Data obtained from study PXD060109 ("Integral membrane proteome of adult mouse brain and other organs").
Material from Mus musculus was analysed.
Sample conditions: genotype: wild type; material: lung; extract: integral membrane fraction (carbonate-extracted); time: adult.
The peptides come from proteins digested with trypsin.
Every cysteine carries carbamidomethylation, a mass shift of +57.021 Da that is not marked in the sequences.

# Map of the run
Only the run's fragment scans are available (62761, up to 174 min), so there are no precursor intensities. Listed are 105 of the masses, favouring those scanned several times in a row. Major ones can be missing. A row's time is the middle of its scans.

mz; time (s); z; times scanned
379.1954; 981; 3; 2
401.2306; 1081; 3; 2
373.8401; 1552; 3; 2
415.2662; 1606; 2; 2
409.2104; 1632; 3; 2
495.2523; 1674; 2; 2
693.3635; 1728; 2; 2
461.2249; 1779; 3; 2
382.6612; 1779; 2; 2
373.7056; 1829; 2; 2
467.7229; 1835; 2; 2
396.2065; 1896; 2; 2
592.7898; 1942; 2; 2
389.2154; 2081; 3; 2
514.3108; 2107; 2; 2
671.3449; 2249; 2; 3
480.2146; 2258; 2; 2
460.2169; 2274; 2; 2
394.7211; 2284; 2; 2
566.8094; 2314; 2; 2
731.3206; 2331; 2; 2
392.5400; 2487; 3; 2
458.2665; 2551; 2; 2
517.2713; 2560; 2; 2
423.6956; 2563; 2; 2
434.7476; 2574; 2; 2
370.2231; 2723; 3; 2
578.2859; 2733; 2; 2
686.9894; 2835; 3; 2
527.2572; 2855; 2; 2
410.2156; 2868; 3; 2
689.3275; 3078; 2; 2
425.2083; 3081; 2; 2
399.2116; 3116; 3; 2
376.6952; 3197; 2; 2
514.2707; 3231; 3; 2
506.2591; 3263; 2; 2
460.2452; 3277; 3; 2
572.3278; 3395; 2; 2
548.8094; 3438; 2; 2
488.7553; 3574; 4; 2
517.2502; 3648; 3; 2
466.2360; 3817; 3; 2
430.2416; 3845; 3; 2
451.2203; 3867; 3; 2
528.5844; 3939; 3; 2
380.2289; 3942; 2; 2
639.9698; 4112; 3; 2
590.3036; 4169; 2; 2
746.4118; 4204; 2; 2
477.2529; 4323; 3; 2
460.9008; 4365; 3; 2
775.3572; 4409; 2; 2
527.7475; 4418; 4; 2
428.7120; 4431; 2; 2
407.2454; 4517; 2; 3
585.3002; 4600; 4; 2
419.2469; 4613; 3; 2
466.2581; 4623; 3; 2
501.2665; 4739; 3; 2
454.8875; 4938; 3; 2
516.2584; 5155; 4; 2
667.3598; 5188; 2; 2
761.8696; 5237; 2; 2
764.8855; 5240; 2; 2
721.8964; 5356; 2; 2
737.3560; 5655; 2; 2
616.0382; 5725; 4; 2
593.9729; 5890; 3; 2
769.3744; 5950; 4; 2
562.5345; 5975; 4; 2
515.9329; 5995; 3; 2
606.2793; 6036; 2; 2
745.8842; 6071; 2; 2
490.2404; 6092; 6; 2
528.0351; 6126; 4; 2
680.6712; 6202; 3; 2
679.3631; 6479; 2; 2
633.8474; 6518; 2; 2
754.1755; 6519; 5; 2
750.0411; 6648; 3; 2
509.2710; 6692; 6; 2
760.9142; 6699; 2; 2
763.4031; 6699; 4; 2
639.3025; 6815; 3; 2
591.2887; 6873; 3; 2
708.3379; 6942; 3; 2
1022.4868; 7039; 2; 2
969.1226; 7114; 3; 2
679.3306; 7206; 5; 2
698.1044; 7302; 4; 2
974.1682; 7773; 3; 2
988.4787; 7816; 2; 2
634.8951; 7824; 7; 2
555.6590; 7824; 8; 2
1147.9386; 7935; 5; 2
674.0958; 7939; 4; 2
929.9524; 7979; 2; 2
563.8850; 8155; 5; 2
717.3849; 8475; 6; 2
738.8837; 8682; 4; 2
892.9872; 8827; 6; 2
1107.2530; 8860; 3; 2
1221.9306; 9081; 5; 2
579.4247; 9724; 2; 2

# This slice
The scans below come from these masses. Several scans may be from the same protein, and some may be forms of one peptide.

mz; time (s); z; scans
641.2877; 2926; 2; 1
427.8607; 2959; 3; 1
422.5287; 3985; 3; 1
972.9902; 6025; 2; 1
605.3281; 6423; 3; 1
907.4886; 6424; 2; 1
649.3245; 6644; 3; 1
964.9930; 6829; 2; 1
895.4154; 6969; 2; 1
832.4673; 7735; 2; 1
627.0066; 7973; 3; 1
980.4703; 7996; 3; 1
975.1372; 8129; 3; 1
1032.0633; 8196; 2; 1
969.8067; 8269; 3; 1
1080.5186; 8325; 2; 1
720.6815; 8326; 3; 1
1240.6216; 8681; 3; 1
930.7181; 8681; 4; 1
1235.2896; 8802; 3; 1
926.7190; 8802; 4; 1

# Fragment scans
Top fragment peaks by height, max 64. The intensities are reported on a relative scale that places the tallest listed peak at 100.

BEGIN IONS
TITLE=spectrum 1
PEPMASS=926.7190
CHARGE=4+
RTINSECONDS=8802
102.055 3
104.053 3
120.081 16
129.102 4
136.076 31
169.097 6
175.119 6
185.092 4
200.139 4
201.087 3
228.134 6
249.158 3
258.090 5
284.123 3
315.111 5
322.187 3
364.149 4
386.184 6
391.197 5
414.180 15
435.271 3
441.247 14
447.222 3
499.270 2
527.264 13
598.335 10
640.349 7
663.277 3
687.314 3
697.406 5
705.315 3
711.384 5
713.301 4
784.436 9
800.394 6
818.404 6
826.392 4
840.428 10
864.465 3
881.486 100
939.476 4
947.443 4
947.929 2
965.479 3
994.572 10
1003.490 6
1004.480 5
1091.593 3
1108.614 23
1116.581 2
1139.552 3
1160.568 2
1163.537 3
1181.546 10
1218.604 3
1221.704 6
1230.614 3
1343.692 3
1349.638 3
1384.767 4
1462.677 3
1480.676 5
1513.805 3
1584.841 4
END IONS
Sequences that fit:
1) ENKFDALFTDPAMPCGVILAEYLNLPSVYLFR (99%)
Source protein: UDP-glucuronosyltransferase 1A6 (Ugt1a6, Q64435)
Annotated peaks:
a1 102.06
M immonium 104.05
F immonium 120.08
Y immonium 136.08
PA internal 169.10
y1 175.12
PS internal 185.09
LN-CO internal 200.14
AE internal 201.09
LN internal 228.13
PC internal 258.09
DPA internal 284.12
PCG internal 315.11
y2 322.19
FTD internal 364.15
KFD internal 391.20
PCGV internal 414.18
y3 435.27
y7++ 441.25
FDAL internal 447.22
PCGVI internal 527.26
y4 598.34
PCGVIL internal 640.35
b6-H2O 687.31
y5 697.41
b6 705.32
y6 784.44
b7-H2O 800.39
b7 818.40
y7-NH3 864.47
y7 881.49
b8 965.48
y8 994.57
y9-NH3 1091.59
y9 1108.61
b10-H2O 1163.54
b10 1181.55
y10 1221.70
b12 1349.64
y11 1384.77
b13-H2O 1462.68
b13 1480.68
y12 1513.81
y13 1584.84

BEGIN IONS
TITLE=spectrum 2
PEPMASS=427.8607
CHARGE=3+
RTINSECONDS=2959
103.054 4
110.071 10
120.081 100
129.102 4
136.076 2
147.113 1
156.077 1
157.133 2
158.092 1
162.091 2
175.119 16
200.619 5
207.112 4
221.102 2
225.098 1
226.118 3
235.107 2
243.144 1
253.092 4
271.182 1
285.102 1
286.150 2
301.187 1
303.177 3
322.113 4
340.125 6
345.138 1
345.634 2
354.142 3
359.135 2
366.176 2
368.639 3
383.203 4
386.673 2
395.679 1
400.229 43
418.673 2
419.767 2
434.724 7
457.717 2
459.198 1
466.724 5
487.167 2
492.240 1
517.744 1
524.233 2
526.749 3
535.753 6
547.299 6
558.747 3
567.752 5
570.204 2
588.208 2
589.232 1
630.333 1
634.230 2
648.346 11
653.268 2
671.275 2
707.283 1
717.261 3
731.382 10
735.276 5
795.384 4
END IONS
Sequences that fit:
1) FSDHM(ox)TFPQR (99%)
Source protein: UDP-glucuronosyltransferase 1A6 (Ugt1a6, Q64435)
Annotated peaks:
H immonium 110.07
F immonium 120.08
y1-NH3 158.09
y1 175.12
y3++ 200.62
a2 207.11
DH-CO internal 225.10
PQ internal 226.12
b2 235.11
DH internal 253.09
HM(ox) internal 285.10
y2-NH3 286.15
y2 303.18
SDH-H2O internal 322.11
SDH internal 340.13
b6-H2O++ 359.14
y3-NH3 383.20
y3 400.23
y7-CH4SO++ 434.72
y7-H2O++ 457.72
y7++ 466.72
y8-CH4SO++ 492.24
y8++ 524.23
y9-CH4SO++ 535.75
y4 547.30
y9-H2O++ 558.75
y9++ 567.75
y5-H2O 630.33
b5 634.23
y5 648.35
b6-CH4SO 671.28
a6 707.28
b6-H2O 717.26
y6-CH4SO 731.38
b6 735.28
y6 795.38

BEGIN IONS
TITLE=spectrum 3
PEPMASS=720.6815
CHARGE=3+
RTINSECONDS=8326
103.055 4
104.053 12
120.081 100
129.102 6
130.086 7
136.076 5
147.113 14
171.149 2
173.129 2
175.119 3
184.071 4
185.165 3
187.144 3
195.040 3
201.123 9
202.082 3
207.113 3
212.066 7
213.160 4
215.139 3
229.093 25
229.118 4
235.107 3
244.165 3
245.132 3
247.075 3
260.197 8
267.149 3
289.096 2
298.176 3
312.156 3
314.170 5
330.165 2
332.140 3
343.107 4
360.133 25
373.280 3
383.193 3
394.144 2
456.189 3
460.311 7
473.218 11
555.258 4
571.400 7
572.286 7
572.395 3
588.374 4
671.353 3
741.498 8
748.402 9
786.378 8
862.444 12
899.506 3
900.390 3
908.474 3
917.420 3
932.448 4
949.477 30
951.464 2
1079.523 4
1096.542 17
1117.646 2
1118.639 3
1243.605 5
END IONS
Sequences that fit:
1) NNMIVVDMFFSNCQSLLK (99%)
Source protein: UDP-glucuronosyltransferase 1A6 (Ugt1a6, Q64435)
Annotated peaks:
M immonium 104.05
F immonium 120.08
y1-H2O 129.10
y1-NH3 130.09
y1 147.11
SL-CO internal 173.13
SN-H2O internal 184.07
IV-CO internal 185.17
y3++ 187.14
SL internal 201.12
SN internal 202.08
FS-CO internal 207.11
b2-NH3 212.07
IV internal 213.16
b2 229.09
FS internal 235.11
MI internal 245.13
DM internal 247.08
y2 260.20
CQ internal 289.10
VVD internal 314.17
a3 332.14
b3-NH3 343.11
b3 360.13
y3 373.28
DMF internal 394.14
b4-NH3 456.19
y4 460.31
b4 473.22
b5-NH3 555.26
b5 572.29
y5 588.37
b6 671.35
y6 748.40
b7 786.38
y7 862.44
b8-NH3 900.39
b8 917.42
y8-NH3 932.45
y8 949.48
y9-NH3 1079.52
y9 1096.54
y10 1243.61

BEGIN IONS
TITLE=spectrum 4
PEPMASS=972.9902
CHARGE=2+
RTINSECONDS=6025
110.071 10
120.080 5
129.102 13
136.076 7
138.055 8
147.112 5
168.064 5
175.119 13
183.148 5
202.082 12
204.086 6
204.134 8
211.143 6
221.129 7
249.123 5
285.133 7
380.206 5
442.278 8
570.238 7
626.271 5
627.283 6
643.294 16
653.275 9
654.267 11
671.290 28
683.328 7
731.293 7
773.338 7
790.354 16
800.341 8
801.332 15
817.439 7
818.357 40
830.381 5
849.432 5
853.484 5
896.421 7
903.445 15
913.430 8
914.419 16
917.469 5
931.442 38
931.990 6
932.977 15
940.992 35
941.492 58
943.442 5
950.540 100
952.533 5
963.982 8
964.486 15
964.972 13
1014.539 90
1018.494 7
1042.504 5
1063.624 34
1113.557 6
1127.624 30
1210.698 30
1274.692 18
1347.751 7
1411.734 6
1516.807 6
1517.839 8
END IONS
Sequences that fit:
1) TFGNNHFLPGASLM(ox)GPLR (90%)
Source protein: UDP-glucuronosyltransferase 1A6 (Ugt1a6, Q64435)
Annotated peaks:
H immonium 110.07
F immonium 120.08
y1 175.12
LP-CO internal 183.15
LP internal 211.14
a2 221.13
b2 249.12
HF internal 285.13
y4 442.28
a6 643.29
b6-H2O 653.28
b6-NH3 654.27
b6 671.29
b7-H2O 800.34
b7-NH3 801.33
b7 818.36
y9-CH4SO 853.48
a8 903.45
b8-H2O 913.43
b8-NH3 914.42
b8 931.44
prec-CH4SO++ 940.99
prec-CH4SO++ isotope 941.49
y10-CH4SO 950.54
prec-H2O++ 963.98
prec-NH3++ 964.49
y10 1014.54
y11-CH4SO 1063.62
y11 1127.62
y12-CH4SO 1210.70
y12 1274.69
y13-CH4SO 1347.75

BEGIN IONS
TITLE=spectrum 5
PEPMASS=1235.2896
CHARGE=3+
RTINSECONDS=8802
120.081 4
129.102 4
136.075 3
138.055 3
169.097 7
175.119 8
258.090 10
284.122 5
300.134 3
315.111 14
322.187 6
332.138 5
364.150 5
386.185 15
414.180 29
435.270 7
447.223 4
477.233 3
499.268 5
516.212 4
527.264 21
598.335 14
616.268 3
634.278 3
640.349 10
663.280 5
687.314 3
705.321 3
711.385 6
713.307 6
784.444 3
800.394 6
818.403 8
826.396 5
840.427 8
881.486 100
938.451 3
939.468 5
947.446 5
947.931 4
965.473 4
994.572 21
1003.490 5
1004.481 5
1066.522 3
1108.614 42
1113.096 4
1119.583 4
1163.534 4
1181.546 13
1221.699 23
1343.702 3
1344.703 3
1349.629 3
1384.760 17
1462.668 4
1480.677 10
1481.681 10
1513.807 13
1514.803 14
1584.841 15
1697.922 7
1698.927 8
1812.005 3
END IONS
Same neutral mass as scan 1, in a different charge state and at about the same time. Recurring here: that scan's y4, y7, y8, y9, y10, y11, y12 and y13.
Sequences that fit:
1) ENKFDALFTDPAMPCGVILAEYLNLPSVYLFR (99%)
Source protein: UDP-glucuronosyltransferase 1A6 (Ugt1a6, Q64435)
Annotated peaks:
F immonium 120.08
Y immonium 136.08
PA internal 169.10
y1 175.12
PC internal 258.09
DPA internal 284.12
PCG internal 315.11
y2 322.19
FTD internal 364.15
PCGV internal 414.18
y3 435.27
FDAL internal 447.22
LFTD internal 477.23
PCGVI internal 527.26
y4 598.34
b5-H2O 616.27
b5 634.28
PCGVIL internal 640.35
b6-H2O 687.31
b6 705.32
b7-H2O 800.39
b7 818.40
y7 881.49
b8 965.47
y8 994.57
b9 1066.52
y9 1108.61
b10-H2O 1163.53
b10 1181.55
y10 1221.70
b12 1349.63
y11 1384.76
b13-H2O 1462.67
b13 1480.68
b13 isotope 1481.68
y12 1513.81
y12 isotope 1514.80
y13 1584.84
y14 1697.92
y14 isotope 1698.93

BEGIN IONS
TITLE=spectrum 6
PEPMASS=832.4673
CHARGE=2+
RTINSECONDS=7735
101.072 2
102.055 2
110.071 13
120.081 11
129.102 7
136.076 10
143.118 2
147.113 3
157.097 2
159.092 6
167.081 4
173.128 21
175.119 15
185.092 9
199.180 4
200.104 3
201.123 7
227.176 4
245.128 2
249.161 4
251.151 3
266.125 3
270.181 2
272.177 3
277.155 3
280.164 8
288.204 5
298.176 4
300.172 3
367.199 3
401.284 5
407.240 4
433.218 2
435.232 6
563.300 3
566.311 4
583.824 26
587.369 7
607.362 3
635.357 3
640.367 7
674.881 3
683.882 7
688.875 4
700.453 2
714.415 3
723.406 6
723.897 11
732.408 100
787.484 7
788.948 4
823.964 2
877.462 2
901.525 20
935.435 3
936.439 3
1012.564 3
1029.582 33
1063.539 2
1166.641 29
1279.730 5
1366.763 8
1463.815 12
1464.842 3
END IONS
Sequences that fit:
1) SLPSLHQNSLWLLR (99%)
Source protein: UDP-glucuronosyltransferase 1A6 (Ugt1a6, Q64435)
Annotated peaks:
Q immonium 101.07
H immonium 110.07
PS-CO internal 157.10
W immonium 159.09
PS-H2O internal 167.08
a2 173.13
y1 175.12
PS internal 185.09
LL-CO internal 199.18
b2 201.12
LL internal 227.18
LH internal 251.15
HQ internal 266.13
a3 270.18
LW-CO internal 272.18
b3-H2O 280.16
y2 288.20
b3 298.18
LW internal 300.17
b4-H2O 367.20
y3 401.28
PSLH internal 435.23
y9++ 583.82
y4 587.37
b6 635.36
y10++ 640.37
y11-H2O++ 674.88
y11++ 683.88
b12++ 688.88
y5 700.45
y12-H2O++ 723.41
y12-NH3++ 723.90
y12++ 732.41
y6 787.48
y13++ 788.95
prec-NH3++ 823.96
b8 877.46
y7 901.53
y8-NH3 1012.56
y8 1029.58
y9 1166.64
y10 1279.73
y11 1366.76
y12 1463.82

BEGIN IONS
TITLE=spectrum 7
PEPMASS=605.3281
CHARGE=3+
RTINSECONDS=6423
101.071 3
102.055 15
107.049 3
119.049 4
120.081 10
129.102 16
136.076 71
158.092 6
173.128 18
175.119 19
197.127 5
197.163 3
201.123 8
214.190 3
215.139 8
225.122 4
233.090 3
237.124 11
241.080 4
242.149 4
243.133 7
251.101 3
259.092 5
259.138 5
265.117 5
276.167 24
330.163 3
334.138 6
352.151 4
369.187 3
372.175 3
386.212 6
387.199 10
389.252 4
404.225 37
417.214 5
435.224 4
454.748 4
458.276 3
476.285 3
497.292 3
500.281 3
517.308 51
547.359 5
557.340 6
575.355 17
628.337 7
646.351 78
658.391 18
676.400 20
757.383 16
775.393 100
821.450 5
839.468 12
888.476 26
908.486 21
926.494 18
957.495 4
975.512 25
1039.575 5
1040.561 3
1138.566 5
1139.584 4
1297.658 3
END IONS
Sequences that fit:
1) KIFSVTYSLEELQTR (99%)
Source protein: UDP-glucuronosyltransferase 1A6 (Ugt1a6, Q64435)
Annotated peaks:
Q immonium 101.07
E immonium 102.06
F immonium 120.08
Y immonium 136.08
y1-NH3 158.09
VT-CO internal 173.13
y1 175.12
VT internal 201.12
a2 214.19
LE-CO internal 215.14
LE-H2O internal 225.12
YS-H2O internal 233.09
TY-CO internal 237.12
EE-H2O internal 241.08
LQ internal 242.15
LE internal 243.13
YS internal 251.10
EE internal 259.09
y2-NH3 259.14
TY internal 265.12
y2 276.17
SLE internal 330.16
TYS-H2O internal 334.14
TYS internal 352.15
LEE internal 372.18
y3-H2O 386.21
y3-NH3 387.20
b3 389.25
y3 404.23
FSVT internal 435.22
b8-H2O++ 454.75
b4-H2O 458.28
b4 476.29
y4-NH3 500.28
y4 517.31
a5 547.36
b5-H2O 557.34
b5 575.36
y5-H2O 628.34
y5 646.35
b6-H2O 658.39
b6 676.40
y6-H2O 757.38
y6 775.39
b7-H2O 821.45
b7 839.47
y7 888.48
b8-H2O 908.49
b8 926.49
y8-H2O 957.50
y8 975.51
b9 1039.58
y9 1138.57
b11 1297.66

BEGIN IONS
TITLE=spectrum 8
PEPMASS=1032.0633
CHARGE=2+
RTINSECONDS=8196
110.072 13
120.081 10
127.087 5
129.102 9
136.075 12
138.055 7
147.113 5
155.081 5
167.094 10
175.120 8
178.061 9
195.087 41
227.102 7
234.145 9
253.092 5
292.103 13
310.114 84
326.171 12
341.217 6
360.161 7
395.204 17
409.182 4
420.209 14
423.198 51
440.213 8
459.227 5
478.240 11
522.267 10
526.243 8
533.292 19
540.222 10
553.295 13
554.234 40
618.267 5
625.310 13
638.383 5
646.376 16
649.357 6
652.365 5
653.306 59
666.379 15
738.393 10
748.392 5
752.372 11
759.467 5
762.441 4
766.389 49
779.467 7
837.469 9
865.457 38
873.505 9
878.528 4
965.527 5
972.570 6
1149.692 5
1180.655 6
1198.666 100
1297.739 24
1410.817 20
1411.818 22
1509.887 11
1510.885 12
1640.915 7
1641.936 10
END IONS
Sequences that fit:
1) GHDIMVLVPEVNLLLGESK (99%)
Source protein: UDP-glucuronosyltransferase 1A6 (Ugt1a6, Q64435)
Annotated peaks:
H immonium 110.07
y1-H2O 129.10
y1 147.11
a2 167.09
b2 195.09
PE internal 227.10
y2 234.15
HD internal 253.09
b3-H2O 292.10
b3 310.11
VPE internal 326.17
NLL internal 341.22
DIM internal 360.16
a4 395.20
y4 420.21
b4 423.20
PEVN internal 440.21
DIMV internal 459.23
a5 526.24
y5 533.29
PEVNL internal 553.30
b5 554.23
a6 625.31
y6 646.38
b6 653.31
PEVNLL internal 666.38
a7 738.39
y7 759.47
b7 766.39
a8 837.47
b8 865.46
y8 873.51
y9 972.57
y11-H2O 1180.66
y11 1198.67
y12 1297.74
y13 1410.82
y13 isotope 1411.82
y14 1509.89
y14 isotope 1510.89
y15 1640.92

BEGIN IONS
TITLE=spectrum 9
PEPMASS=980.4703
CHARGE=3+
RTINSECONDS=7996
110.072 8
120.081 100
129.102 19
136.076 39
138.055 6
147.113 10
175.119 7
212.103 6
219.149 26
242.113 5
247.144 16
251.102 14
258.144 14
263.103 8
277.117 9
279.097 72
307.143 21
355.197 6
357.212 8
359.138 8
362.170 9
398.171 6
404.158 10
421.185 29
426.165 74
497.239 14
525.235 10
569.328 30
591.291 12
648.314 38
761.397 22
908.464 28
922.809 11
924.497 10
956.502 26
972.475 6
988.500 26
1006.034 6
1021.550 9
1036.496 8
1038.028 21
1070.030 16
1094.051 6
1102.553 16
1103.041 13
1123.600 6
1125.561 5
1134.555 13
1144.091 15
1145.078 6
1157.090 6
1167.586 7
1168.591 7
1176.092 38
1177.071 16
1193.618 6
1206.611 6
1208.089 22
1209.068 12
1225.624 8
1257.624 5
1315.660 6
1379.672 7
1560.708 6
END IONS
Sequences that fit:
1) YDFVFEYPRPVM(ox)PNM(ox)IFLGGINCK (50%)
2) YDFVFEYPRPVM(ox)PNM(ox)IFIGGINCK (50%)
Leucine and isoleucine cannot be told apart here.
Source protein: UDP-glucuronosyltransferase 1A6 (Ugt1a6, Q64435)
Annotated peaks for the leading candidate:
F immonium 120.08
y1-H2O 129.10
Y immonium 136.08
y1 147.11
PN internal 212.10
FV-CO internal 219.15
FV internal 247.14
a2 251.10
DF internal 263.10
FE internal 277.12
b2 279.10
y2 307.14
M(ox)PN internal 359.14
DFV internal 362.17
a3 398.17
y3-NH3 404.16
y3 421.19
b3 426.17
a4 497.24
b4 525.24
y5 591.29
y6 648.31
y7 761.40
y8 908.46
y17-CH4SO++ 956.50
y17++ 988.50
y9 1021.55
y18-CH4SO++ 1038.03
y18++ 1070.03
y19-CH4SO++ 1102.55
y19++ 1134.56
y10 1168.59
y20-CH4SO++ 1176.09
y20++ 1208.09
y21-CH4SO++ 1225.62
y21++ 1257.62
y12 1379.67
b12 1560.71

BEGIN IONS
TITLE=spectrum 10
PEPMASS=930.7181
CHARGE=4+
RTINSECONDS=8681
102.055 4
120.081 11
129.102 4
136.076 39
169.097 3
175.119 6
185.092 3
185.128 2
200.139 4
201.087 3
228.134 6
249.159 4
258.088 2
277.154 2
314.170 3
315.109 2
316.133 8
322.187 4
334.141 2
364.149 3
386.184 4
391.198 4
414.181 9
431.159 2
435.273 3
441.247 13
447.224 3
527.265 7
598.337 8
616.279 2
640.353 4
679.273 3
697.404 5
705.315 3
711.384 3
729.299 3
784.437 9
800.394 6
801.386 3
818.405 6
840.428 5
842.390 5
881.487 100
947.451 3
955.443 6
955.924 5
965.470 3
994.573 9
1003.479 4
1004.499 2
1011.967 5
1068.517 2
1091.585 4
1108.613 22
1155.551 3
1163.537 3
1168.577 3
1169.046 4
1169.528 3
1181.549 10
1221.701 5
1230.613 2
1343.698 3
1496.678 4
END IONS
Compared with scan 5, the neutral mass is about 16.00 Da heavier. Recurring here: that scan's y1, y2, y3, y4, y7, y8, y9 and y10. Moved by the same mass: scan 5's b13 to 1496.68.
Sequences that fit:
1) ENKFDALFTDPAM(ox)PCGVILAEYLNLPSVYLFR (99%)
Source protein: UDP-glucuronosyltransferase 1A6 (Ugt1a6, Q64435)
Annotated peaks:
a1 102.06
F immonium 120.08
Y immonium 136.08
PA internal 169.10
y1 175.12
PS internal 185.09
AL internal 185.13
LN-CO internal 200.14
AE internal 201.09
LN internal 228.13
YL-CO internal 249.16
YL internal 277.15
LAE internal 314.17
PAM(ox) internal 316.13
y2 322.19
FDA internal 334.14
FTD internal 364.15
KFD internal 391.20
PCGV internal 414.18
DPAM(ox) internal 431.16
y3 435.27
y7++ 441.25
FDAL internal 447.22
PCGVI internal 527.27
y4 598.34
b5-H2O 616.28
PCGVIL internal 640.35
y5 697.40
b6 705.32
y6 784.44
b7-H2O 800.39
b7-NH3 801.39
b7 818.41
y7 881.49
b8-H2O 947.45
b8 965.47
y8 994.57
b18++ 1011.97
b19++ 1068.52
y9-NH3 1091.59
y9 1108.61
b10-H2O 1163.54
b10 1181.55
y10 1221.70
b13 1496.68

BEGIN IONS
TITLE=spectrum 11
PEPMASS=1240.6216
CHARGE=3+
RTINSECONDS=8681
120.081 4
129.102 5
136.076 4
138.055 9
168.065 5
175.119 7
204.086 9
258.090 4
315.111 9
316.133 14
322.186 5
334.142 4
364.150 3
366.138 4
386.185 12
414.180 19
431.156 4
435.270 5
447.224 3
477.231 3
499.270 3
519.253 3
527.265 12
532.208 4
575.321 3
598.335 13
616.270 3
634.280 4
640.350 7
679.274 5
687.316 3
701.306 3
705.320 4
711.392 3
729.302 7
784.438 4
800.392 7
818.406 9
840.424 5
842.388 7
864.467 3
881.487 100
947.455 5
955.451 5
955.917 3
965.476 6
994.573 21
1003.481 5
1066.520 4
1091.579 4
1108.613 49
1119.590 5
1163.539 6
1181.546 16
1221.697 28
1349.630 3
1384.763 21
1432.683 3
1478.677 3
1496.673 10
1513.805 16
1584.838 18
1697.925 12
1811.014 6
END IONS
Same neutral mass as scan 10, in a different charge state and at about the same time. Recurring here: that scan's y2, y3, y4, y6, y7, y8, y9 and y10.
Sequences that fit:
1) ENKFDALFTDPAM(ox)PCGVILAEYLNLPSVYLFR (99%)
Source protein: UDP-glucuronosyltransferase 1A6 (Ugt1a6, Q64435)
Annotated peaks:
F immonium 120.08
Y immonium 136.08
y1 175.12
PC internal 258.09
PCG internal 315.11
PAM(ox) internal 316.13
y2 322.19
FDA internal 334.14
FTD internal 364.15
PCGV internal 414.18
DPAM(ox) internal 431.16
y3 435.27
FDAL internal 447.22
LFTD internal 477.23
b4 519.25
PCGVI internal 527.27
y4 598.34
b5-H2O 616.27
b5 634.28
PCGVIL internal 640.35
b6-H2O 687.32
b6 705.32
y6 784.44
b7-H2O 800.39
b7 818.41
y7-NH3 864.47
y7 881.49
b8-H2O 947.46
b8 965.48
y8 994.57
b9 1066.52
y9-NH3 1091.58
y9 1108.61
b10-H2O 1163.54
b10 1181.55
y10 1221.70
b12 1349.63
y11 1384.76
b13 1496.67
y12 1513.81
y13 1584.84
y14 1697.93
y15 1811.01

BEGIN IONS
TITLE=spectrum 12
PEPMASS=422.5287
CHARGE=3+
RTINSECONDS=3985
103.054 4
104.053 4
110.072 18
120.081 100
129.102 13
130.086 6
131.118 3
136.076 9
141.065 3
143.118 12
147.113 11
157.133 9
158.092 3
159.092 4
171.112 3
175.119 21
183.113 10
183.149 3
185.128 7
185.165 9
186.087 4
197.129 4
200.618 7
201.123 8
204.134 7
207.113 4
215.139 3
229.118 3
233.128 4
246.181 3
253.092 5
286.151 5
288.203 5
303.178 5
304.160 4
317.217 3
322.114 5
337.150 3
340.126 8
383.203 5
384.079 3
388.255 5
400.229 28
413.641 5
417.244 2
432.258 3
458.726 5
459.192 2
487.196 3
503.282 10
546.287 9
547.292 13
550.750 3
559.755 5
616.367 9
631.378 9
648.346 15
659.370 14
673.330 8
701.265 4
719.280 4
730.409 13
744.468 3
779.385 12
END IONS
Relative to scan 2, this peptide measures about 16.00 Da lighter. Shared peaks include scan 2's y1, y2, y3, y3++, y4 and y5. Shifted by that mass, divided by the ion's charge: that scan's b6 to 719.28, y6 to 779.39, y7++ to 458.73, y9++ to 559.76.
Sequences that fit:
1) FSDHMTFPQR (99%)
Source protein: UDP-glucuronosyltransferase 1A6 (Ugt1a6, Q64435)
Annotated peaks:
M immonium 104.05
H immonium 110.07
F immonium 120.08
y1-NH3 158.09
y1 175.12
y3++ 200.62
a2 207.11
DH internal 253.09
y2-NH3 286.15
y2 303.18
SDH-H2O internal 322.11
SDH internal 340.13
y3-NH3 383.20
y3 400.23
y7++ 458.73
b4 487.20
y4 547.29
y9-H2O++ 550.75
y9++ 559.76
y5 648.35
b6-H2O 701.27
b6 719.28
y6 779.39

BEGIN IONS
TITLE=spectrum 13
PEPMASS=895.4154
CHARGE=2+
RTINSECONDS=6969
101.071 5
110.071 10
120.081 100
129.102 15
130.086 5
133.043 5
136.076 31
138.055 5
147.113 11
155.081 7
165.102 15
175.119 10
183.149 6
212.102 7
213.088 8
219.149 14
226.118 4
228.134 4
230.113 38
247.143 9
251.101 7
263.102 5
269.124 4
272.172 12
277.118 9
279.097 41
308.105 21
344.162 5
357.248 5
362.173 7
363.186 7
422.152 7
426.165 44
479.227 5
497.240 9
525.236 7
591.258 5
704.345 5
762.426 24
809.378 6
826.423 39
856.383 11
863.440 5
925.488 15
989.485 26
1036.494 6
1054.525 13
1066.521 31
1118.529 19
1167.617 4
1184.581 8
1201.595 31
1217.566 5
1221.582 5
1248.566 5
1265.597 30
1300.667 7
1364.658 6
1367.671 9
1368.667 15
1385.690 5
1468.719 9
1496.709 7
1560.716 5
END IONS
Sequences that fit:
1) YDFVFEYPRPVM(ox)PN (80%)
2) YDFVFEYPRP(ox)VMPN (15%)
Too few site-determining ions to place the modification firmly.
Source protein: UDP-glucuronosyltransferase 1A6 (Ugt1a6, Q64435)
Annotated peaks for the leading candidate:
F immonium 120.08
Y immonium 136.08
y2-H2O 212.10
y2-NH3 213.09
FV-CO internal 219.15
y2 230.11
FV internal 247.14
a2 251.10
DF internal 263.10
FE internal 277.12
b2 279.10
PVM(ox) internal 344.16
DFV internal 362.17
b3 426.17
a4 497.24
b4 525.24
y7-CH4SO 762.43
y7 826.42
y8-CH4SO 925.49
y8 989.49
y9-CH4SO 1054.53
y9 1118.53
y10-CH4SO 1201.60
b9 1217.57
y10-NH3 1248.57
y10 1265.60
y11-CH4SO 1300.67
y11 1364.66
b12-CH4SO 1496.71
b12 1560.72

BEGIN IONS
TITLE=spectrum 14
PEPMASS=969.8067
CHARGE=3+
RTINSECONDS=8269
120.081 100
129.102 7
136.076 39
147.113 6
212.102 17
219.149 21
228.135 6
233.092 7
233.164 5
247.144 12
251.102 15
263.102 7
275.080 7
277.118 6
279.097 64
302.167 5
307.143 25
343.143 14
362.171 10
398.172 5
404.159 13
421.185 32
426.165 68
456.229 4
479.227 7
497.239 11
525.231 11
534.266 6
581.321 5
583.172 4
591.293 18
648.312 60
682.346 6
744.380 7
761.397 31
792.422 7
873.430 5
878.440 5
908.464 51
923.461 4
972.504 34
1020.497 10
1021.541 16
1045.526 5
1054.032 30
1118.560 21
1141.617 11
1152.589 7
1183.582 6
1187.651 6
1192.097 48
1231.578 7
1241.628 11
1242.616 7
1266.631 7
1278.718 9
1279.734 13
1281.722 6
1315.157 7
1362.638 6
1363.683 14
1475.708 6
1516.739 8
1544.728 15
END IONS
Sequences that fit:
1) YDFVFEYPRPVMPNMIFLGGINCK (50%)
2) YDFVFEYPRPVMPNMIFIGGINCK (50%)
Leucine and isoleucine cannot be told apart here.
Source protein: UDP-glucuronosyltransferase 1A6 (Ugt1a6, Q64435)
Annotated peaks for the leading candidate:
F immonium 120.08
y1-H2O 129.10
Y immonium 136.08
y1 147.11
PN internal 212.10
FV-CO internal 219.15
IN internal 228.14
FV internal 247.14
a2 251.10
DF internal 263.10
NC internal 275.08
FE internal 277.12
b2 279.10
y2 307.14
MPN internal 343.14
DFV internal 362.17
a3 398.17
y3-NH3 404.16
y3 421.19
b3 426.17
PNMI internal 456.23
a4 497.24
b4 525.23
y4 534.27
PRPVM internal 581.32
y5 591.29
y6 648.31
y12++ 682.35
y7 761.40
y8 908.46
y17++ 972.50
y9 1021.54
y18-NH3++ 1045.53
y18++ 1054.03
y19++ 1118.56
y10 1152.59
y20-NH3++ 1183.58
y20++ 1192.10
y21++ 1241.63
y11 1266.63
y22++ 1315.16
y12 1363.68
b12 1544.73

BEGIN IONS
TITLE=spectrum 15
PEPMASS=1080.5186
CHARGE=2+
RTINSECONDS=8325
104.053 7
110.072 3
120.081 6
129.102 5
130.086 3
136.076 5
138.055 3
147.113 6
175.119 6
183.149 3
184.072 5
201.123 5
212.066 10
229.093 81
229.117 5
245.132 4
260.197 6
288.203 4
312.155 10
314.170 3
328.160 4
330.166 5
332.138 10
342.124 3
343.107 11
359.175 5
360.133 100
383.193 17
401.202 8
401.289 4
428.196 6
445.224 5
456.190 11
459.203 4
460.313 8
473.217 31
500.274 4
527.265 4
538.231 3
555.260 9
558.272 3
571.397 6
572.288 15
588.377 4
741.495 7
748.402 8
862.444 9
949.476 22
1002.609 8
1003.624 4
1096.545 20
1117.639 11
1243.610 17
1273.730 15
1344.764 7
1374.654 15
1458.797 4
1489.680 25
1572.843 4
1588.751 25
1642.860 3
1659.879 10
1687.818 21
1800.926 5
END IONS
The same neutral mass as scan 3, in a different charge state and at about the same time. Recurring here: scan 3's y2, y4, y5, y6, y7, y8, y9 and y10.
Sequences that fit:
1) NNMIVVDMFFSNCQSLLK (99%)
Source protein: UDP-glucuronosyltransferase 1A6 (Ugt1a6, Q64435)
Annotated peaks:
M immonium 104.05
F immonium 120.08
y1-H2O 129.10
y1-NH3 130.09
y1 147.11
SL internal 201.12
b2-NH3 212.07
b2 229.09
MI internal 245.13
y2 260.20
VVD internal 314.17
a3 332.14
b3-H2O 342.12
b3-NH3 343.11
NMI internal 359.18
b3 360.13
a4 445.22
b4-NH3 456.19
y4 460.31
b4 473.22
b5-NH3 555.26
b5 572.29
y5 588.38
y6 748.40
y7 862.44
y8 949.48
y9 1096.55
y10 1243.61
y11 1374.65
y12 1489.68
y13 1588.75
y14 1687.82
Likely also present: DLTAVSNNAGVDNFGLGLLLR (2+), giving y1 175.12, b2 229.12, y2 288.20, b3 330.17, b4 401.20, y3 401.29, b5 500.27, y7 741.50, y9 1002.61, y10 1117.64, y12 1273.73, y13 1344.76, y14 1458.80, y15 1572.84, y16 1659.88

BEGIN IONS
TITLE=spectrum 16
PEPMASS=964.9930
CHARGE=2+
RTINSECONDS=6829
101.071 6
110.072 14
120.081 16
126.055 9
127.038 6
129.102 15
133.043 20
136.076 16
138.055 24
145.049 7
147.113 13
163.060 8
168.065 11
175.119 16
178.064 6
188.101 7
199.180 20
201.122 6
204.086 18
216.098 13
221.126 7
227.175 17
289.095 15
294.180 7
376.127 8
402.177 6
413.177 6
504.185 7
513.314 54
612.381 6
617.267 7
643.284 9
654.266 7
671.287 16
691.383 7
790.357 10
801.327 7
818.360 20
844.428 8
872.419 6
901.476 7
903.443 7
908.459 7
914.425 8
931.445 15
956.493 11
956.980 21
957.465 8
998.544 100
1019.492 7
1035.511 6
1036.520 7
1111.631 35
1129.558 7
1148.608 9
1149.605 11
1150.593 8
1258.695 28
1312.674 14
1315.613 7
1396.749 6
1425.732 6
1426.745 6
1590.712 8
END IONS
Relative to scan 4, this peptide measures about 15.99 Da lighter. The peaks in common include that scan's b6, b7, b8 and y1. Moved by the same mass: that scan's y10 to 998.54, y11 to 1111.63, y12 to 1258.70.
Sequences that fit:
1) TFGNNHFLPGASLMGPLR (90%)
Source protein: UDP-glucuronosyltransferase 1A6 (Ugt1a6, Q64435)
Annotated peaks:
H immonium 110.07
F immonium 120.08
y1 175.12
GAS internal 216.10
a2 221.13
b4-H2O 402.18
b6-NH3 654.27
b6 671.29
a7 790.36
b7-NH3 801.33
b7 818.36
a8 903.44
b8-NH3 914.43
b8 931.45
prec-NH3++ 956.49
y10 998.54
y11 1111.63
y12 1258.70

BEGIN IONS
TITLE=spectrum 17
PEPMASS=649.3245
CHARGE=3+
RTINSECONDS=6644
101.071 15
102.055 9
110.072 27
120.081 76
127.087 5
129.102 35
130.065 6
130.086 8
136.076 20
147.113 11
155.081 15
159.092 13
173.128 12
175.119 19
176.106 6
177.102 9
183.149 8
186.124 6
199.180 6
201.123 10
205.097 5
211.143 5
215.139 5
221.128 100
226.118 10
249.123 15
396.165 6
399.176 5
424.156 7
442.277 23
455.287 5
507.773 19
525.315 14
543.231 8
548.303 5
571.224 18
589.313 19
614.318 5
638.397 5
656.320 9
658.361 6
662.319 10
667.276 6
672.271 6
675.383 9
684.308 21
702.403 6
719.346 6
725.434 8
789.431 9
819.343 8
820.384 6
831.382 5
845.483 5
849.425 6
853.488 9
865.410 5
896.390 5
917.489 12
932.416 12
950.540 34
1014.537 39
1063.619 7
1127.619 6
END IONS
Sequences that fit:
1) TFGN(deam)NHFLPGASLM(ox)GPLR (50%)
2) TFGNN(deam)HFLPGASLM(ox)GPLR (50%)
Too few site-determining ions to place the modification firmly.
Source protein: UDP-glucuronosyltransferase 1A6 (Ugt1a6, Q64435)
Annotated peaks for the leading candidate:
H immonium 110.07
F immonium 120.08
PG-CO internal 127.09
PG internal 155.08
SL-CO internal 173.13
y1 175.12
FG-CO internal 177.10
LP-CO internal 183.15
SL internal 201.12
FG internal 205.10
LP internal 211.14
a2 221.13
PGA internal 226.12
b2 249.12
NHF internal 399.18
GN(deam)NH internal 424.16
y4 442.28
y10++ 507.77
y5-CH4SO 525.32
y5 589.31
y6-CH4SO 638.40
b6 672.27
y6 702.40
y7-CH4SO 725.43
y7 789.43
b7 819.34
y16++ 849.43
y9-CH4SO 853.49
y9 917.49
b8 932.42
y10-CH4SO 950.54
y10 1014.54
y11-CH4SO 1063.62
y11 1127.62

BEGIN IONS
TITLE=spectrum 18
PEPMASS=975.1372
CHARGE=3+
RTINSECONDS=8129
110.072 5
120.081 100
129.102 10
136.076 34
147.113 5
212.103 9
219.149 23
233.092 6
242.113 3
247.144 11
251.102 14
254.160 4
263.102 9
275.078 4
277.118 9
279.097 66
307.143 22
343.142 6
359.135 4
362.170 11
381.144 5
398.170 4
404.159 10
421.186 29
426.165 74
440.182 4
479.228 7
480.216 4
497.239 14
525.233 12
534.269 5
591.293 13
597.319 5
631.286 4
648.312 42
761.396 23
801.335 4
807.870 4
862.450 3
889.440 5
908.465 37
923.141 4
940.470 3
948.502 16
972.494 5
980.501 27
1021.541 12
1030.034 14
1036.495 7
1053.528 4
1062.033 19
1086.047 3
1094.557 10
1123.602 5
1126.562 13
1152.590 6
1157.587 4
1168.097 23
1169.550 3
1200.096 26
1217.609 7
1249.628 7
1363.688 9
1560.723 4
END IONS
Sequences that fit:
1) YDFVFEYPRPVM(ox)PNMIFLGGINCK (50%)
2) YDFVFEYPRPVM(ox)PNMIFIGGINCK (50%)
Leucine and isoleucine cannot be told apart here.
Source protein: UDP-glucuronosyltransferase 1A6 (Ugt1a6, Q64435)
Annotated peaks for the leading candidate:
F immonium 120.08
y1-H2O 129.10
Y immonium 136.08
y1 147.11
PN internal 212.10
FV-CO internal 219.15
FV internal 247.14
a2 251.10
PR internal 254.16
DF internal 263.10
FE internal 277.12
b2 279.10
y2 307.14
PNM internal 343.14
M(ox)PN internal 359.14
DFV internal 362.17
a3 398.17
y3-NH3 404.16
y3 421.19
b3 426.17
FEY internal 440.18
a4 497.24
b4 525.23
y4 534.27
y5 591.29
PRPVM(ox) internal 597.32
y6-NH3 631.29
y6 648.31
y7 761.40
y8 908.47
y17-CH4SO++ 948.50
y17++ 980.50
y9 1021.54
y18-CH4SO++ 1030.03
y18-NH3++ 1053.53
y18++ 1062.03
y19-CH4SO++ 1094.56
y19++ 1126.56
y10 1152.59
y20++ 1200.10
y21++ 1249.63
y12 1363.69
b12 1560.72

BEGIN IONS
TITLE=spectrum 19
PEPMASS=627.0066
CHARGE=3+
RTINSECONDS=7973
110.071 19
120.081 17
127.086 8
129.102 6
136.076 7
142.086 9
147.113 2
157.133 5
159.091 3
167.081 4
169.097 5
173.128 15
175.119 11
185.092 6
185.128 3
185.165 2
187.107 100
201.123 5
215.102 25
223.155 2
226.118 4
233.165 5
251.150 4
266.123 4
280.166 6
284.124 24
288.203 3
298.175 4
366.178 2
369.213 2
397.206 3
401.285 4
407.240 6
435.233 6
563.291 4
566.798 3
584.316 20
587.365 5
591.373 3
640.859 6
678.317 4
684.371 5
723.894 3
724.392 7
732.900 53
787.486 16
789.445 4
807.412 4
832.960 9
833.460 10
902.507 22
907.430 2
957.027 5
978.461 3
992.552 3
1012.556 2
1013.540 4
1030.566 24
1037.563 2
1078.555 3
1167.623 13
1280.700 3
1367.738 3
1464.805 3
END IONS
Relative to scan 6, the neutral mass is about 215.08 Da heavier. Recurring here: scan 6's y1, y2, y3, y4 and y6.
Sequences that fit:
1) DVSLPSLHQN(deam)SLWLLR (99%)
Source protein: UDP-glucuronosyltransferase 1A6 (Ugt1a6, Q64435)
Annotated peaks:
H immonium 110.07
W immonium 159.09
PS-H2O internal 167.08
SL-CO internal 173.13
y1 175.12
PS internal 185.09
a2 187.11
SL internal 201.12
b2 215.10
LH-CO internal 223.16
LH internal 251.15
HQ internal 266.12
SLP-H2O internal 280.17
b3-H2O 284.12
y2 288.20
SLP internal 298.18
b4-H2O 397.21
y3 401.29
PSLH internal 435.23
PSLHQ internal 563.29
y9++ 584.32
y4 587.37
y10++ 640.86
PSLHQN(deam) internal 678.32
y11++ 684.37
y12-H2O++ 723.89
y12-NH3++ 724.39
y12++ 732.90
y6 787.49
y13++ 789.45
y14++ 832.96
y14++ isotope 833.46
y7 902.51
y8-H2O 1012.56
y8-NH3 1013.54
y8 1030.57
y9 1167.62
y10 1280.70
y11 1367.74
y12 1464.81

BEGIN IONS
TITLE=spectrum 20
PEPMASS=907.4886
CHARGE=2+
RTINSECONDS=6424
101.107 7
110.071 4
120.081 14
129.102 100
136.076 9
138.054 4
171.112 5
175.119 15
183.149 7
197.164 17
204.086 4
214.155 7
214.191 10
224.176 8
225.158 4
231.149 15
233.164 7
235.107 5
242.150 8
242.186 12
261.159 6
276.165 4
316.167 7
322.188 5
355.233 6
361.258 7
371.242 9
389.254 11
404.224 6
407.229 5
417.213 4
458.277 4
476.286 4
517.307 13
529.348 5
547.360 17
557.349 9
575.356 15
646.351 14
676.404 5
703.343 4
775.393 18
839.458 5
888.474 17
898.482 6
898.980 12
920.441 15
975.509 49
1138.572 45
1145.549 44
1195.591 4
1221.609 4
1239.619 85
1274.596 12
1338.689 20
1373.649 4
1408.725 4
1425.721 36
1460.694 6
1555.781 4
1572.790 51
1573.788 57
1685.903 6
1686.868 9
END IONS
Same neutral mass as scan 7, in a different charge state and at about the same time. Recurring here: scan 7's y2, y3, y4, y5, y6, y7, y8 and y9.
Sequences that fit:
1) KIFSVTYSLEELQTR (99%)
Source protein: UDP-glucuronosyltransferase 1A6 (Ugt1a6, Q64435)
Annotated peaks:
a1 101.11
F immonium 120.08
Y immonium 136.08
y1 175.12
LQ-CO internal 214.16
a2 214.19
b2-H2O 224.18
b2-NH3 225.16
IF-CO internal 233.16
FS internal 235.11
LQ internal 242.15
b2 242.19
IF internal 261.16
y2 276.17
a3 361.26
b3-H2O 371.24
b3 389.25
y3 404.22
b4-H2O 458.28
b4 476.29
y4 517.31
a5 547.36
b5-H2O 557.35
b5 575.36
y5 646.35
b6 676.40
y6 775.39
b7 839.46
y7 888.47
prec-H2O++ 898.48
prec-NH3++ 898.98
y8 975.51
y9 1138.57
y10-H2O 1221.61
y10 1239.62
y11 1338.69
y12 1425.72
y13 1572.79
y13 isotope 1573.79

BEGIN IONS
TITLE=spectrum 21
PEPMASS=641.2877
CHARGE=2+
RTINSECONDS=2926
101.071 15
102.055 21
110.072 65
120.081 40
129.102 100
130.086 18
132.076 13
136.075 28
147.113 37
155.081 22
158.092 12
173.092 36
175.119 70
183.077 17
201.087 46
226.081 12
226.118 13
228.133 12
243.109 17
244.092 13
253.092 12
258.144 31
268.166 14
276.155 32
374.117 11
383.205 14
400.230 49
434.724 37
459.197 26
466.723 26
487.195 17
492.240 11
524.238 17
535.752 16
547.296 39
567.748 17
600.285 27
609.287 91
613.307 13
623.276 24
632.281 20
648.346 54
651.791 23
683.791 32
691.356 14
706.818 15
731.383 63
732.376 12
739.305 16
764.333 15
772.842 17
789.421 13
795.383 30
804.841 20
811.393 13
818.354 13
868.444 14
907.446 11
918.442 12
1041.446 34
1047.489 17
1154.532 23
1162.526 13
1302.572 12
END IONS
Same neutral mass as scan 2, in a different charge state. The peaks in common include scan 2's y1, y3, y4, y5, y6, y7++, y8++ and y9++.
Sequences that fit:
1) FSDHM(ox)TFPQR (99%)
Source protein: UDP-glucuronosyltransferase 1A6 (Ugt1a6, Q64435)
Annotated peaks:
Q immonium 101.07
H immonium 110.07
F immonium 120.08
y1-NH3 158.09
y1 175.12
y3-NH3 383.21
y3 400.23
y7-CH4SO++ 434.72
a4 459.20
y7++ 466.72
b4 487.20
y8-CH4SO++ 492.24
y8++ 524.24
y9-CH4SO++ 535.75
y4 547.30
y9++ 567.75
prec-CH4SO++ 609.29
prec-H2O++ 632.28
y5 648.35
y6-CH4SO 731.38
y6 795.38
y7-CH4SO 868.44

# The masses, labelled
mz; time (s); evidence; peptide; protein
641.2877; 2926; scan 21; FSDHM(ox)TFPQR; Ugt1a6
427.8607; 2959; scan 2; FSDHM(ox)TFPQR; Ugt1a6
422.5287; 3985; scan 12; FSDHMTFPQR; Ugt1a6
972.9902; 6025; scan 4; TFGNNHFLPGASLM(ox)GPLR; Ugt1a6
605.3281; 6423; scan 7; KIFSVTYSLEELQTR; Ugt1a6
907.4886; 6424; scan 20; KIFSVTYSLEELQTR; Ugt1a6
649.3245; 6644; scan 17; TFGN(deam)NHFLPGASLM(ox)GPLR (site uncertain); Ugt1a6
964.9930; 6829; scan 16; TFGNNHFLPGASLMGPLR; Ugt1a6
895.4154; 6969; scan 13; YDFVFEYPRPVM(ox)PN (site uncertain); Ugt1a6
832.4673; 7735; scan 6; SLPSLHQNSLWLLR; Ugt1a6
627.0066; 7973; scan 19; DVSLPSLHQN(deam)SLWLLR; Ugt1a6
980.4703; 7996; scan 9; YDFVFEYPRPVM(ox)PNM(ox)IFLGGINCK (I or L uncertain); Ugt1a6
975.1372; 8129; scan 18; YDFVFEYPRPVM(ox)PNMIFLGGINCK (I or L uncertain); Ugt1a6
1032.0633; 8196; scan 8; GHDIMVLVPEVNLLLGESK; Ugt1a6
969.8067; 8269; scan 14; YDFVFEYPRPVMPNMIFLGGINCK (I or L uncertain); Ugt1a6
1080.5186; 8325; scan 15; NNMIVVDMFFSNCQSLLK; Ugt1a6
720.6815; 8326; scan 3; NNMIVVDMFFSNCQSLLK; Ugt1a6
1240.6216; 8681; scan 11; ENKFDALFTDPAM(ox)PCGVILAEYLNLPSVYLFR; Ugt1a6
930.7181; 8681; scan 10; ENKFDALFTDPAM(ox)PCGVILAEYLNLPSVYLFR; Ugt1a6
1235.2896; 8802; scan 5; ENKFDALFTDPAMPCGVILAEYLNLPSVYLFR; Ugt1a6
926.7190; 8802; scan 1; ENKFDALFTDPAMPCGVILAEYLNLPSVYLFR; Ugt1a6

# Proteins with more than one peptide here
- Scans 1, 2, 3, 4, 5, 6, 7, 8, 9, 10, 11, 12, 13, 14, 15, 16, 17, 18, 19, 20 and 21: 10 peptides of UDP-glucuronosyltransferase 1A6 (Ugt1a6, Q64435). These scans cover residues 53-71, 76-90, 93-110, 114-131, 141-172, 199-208 and 240-279 of its 531 residues.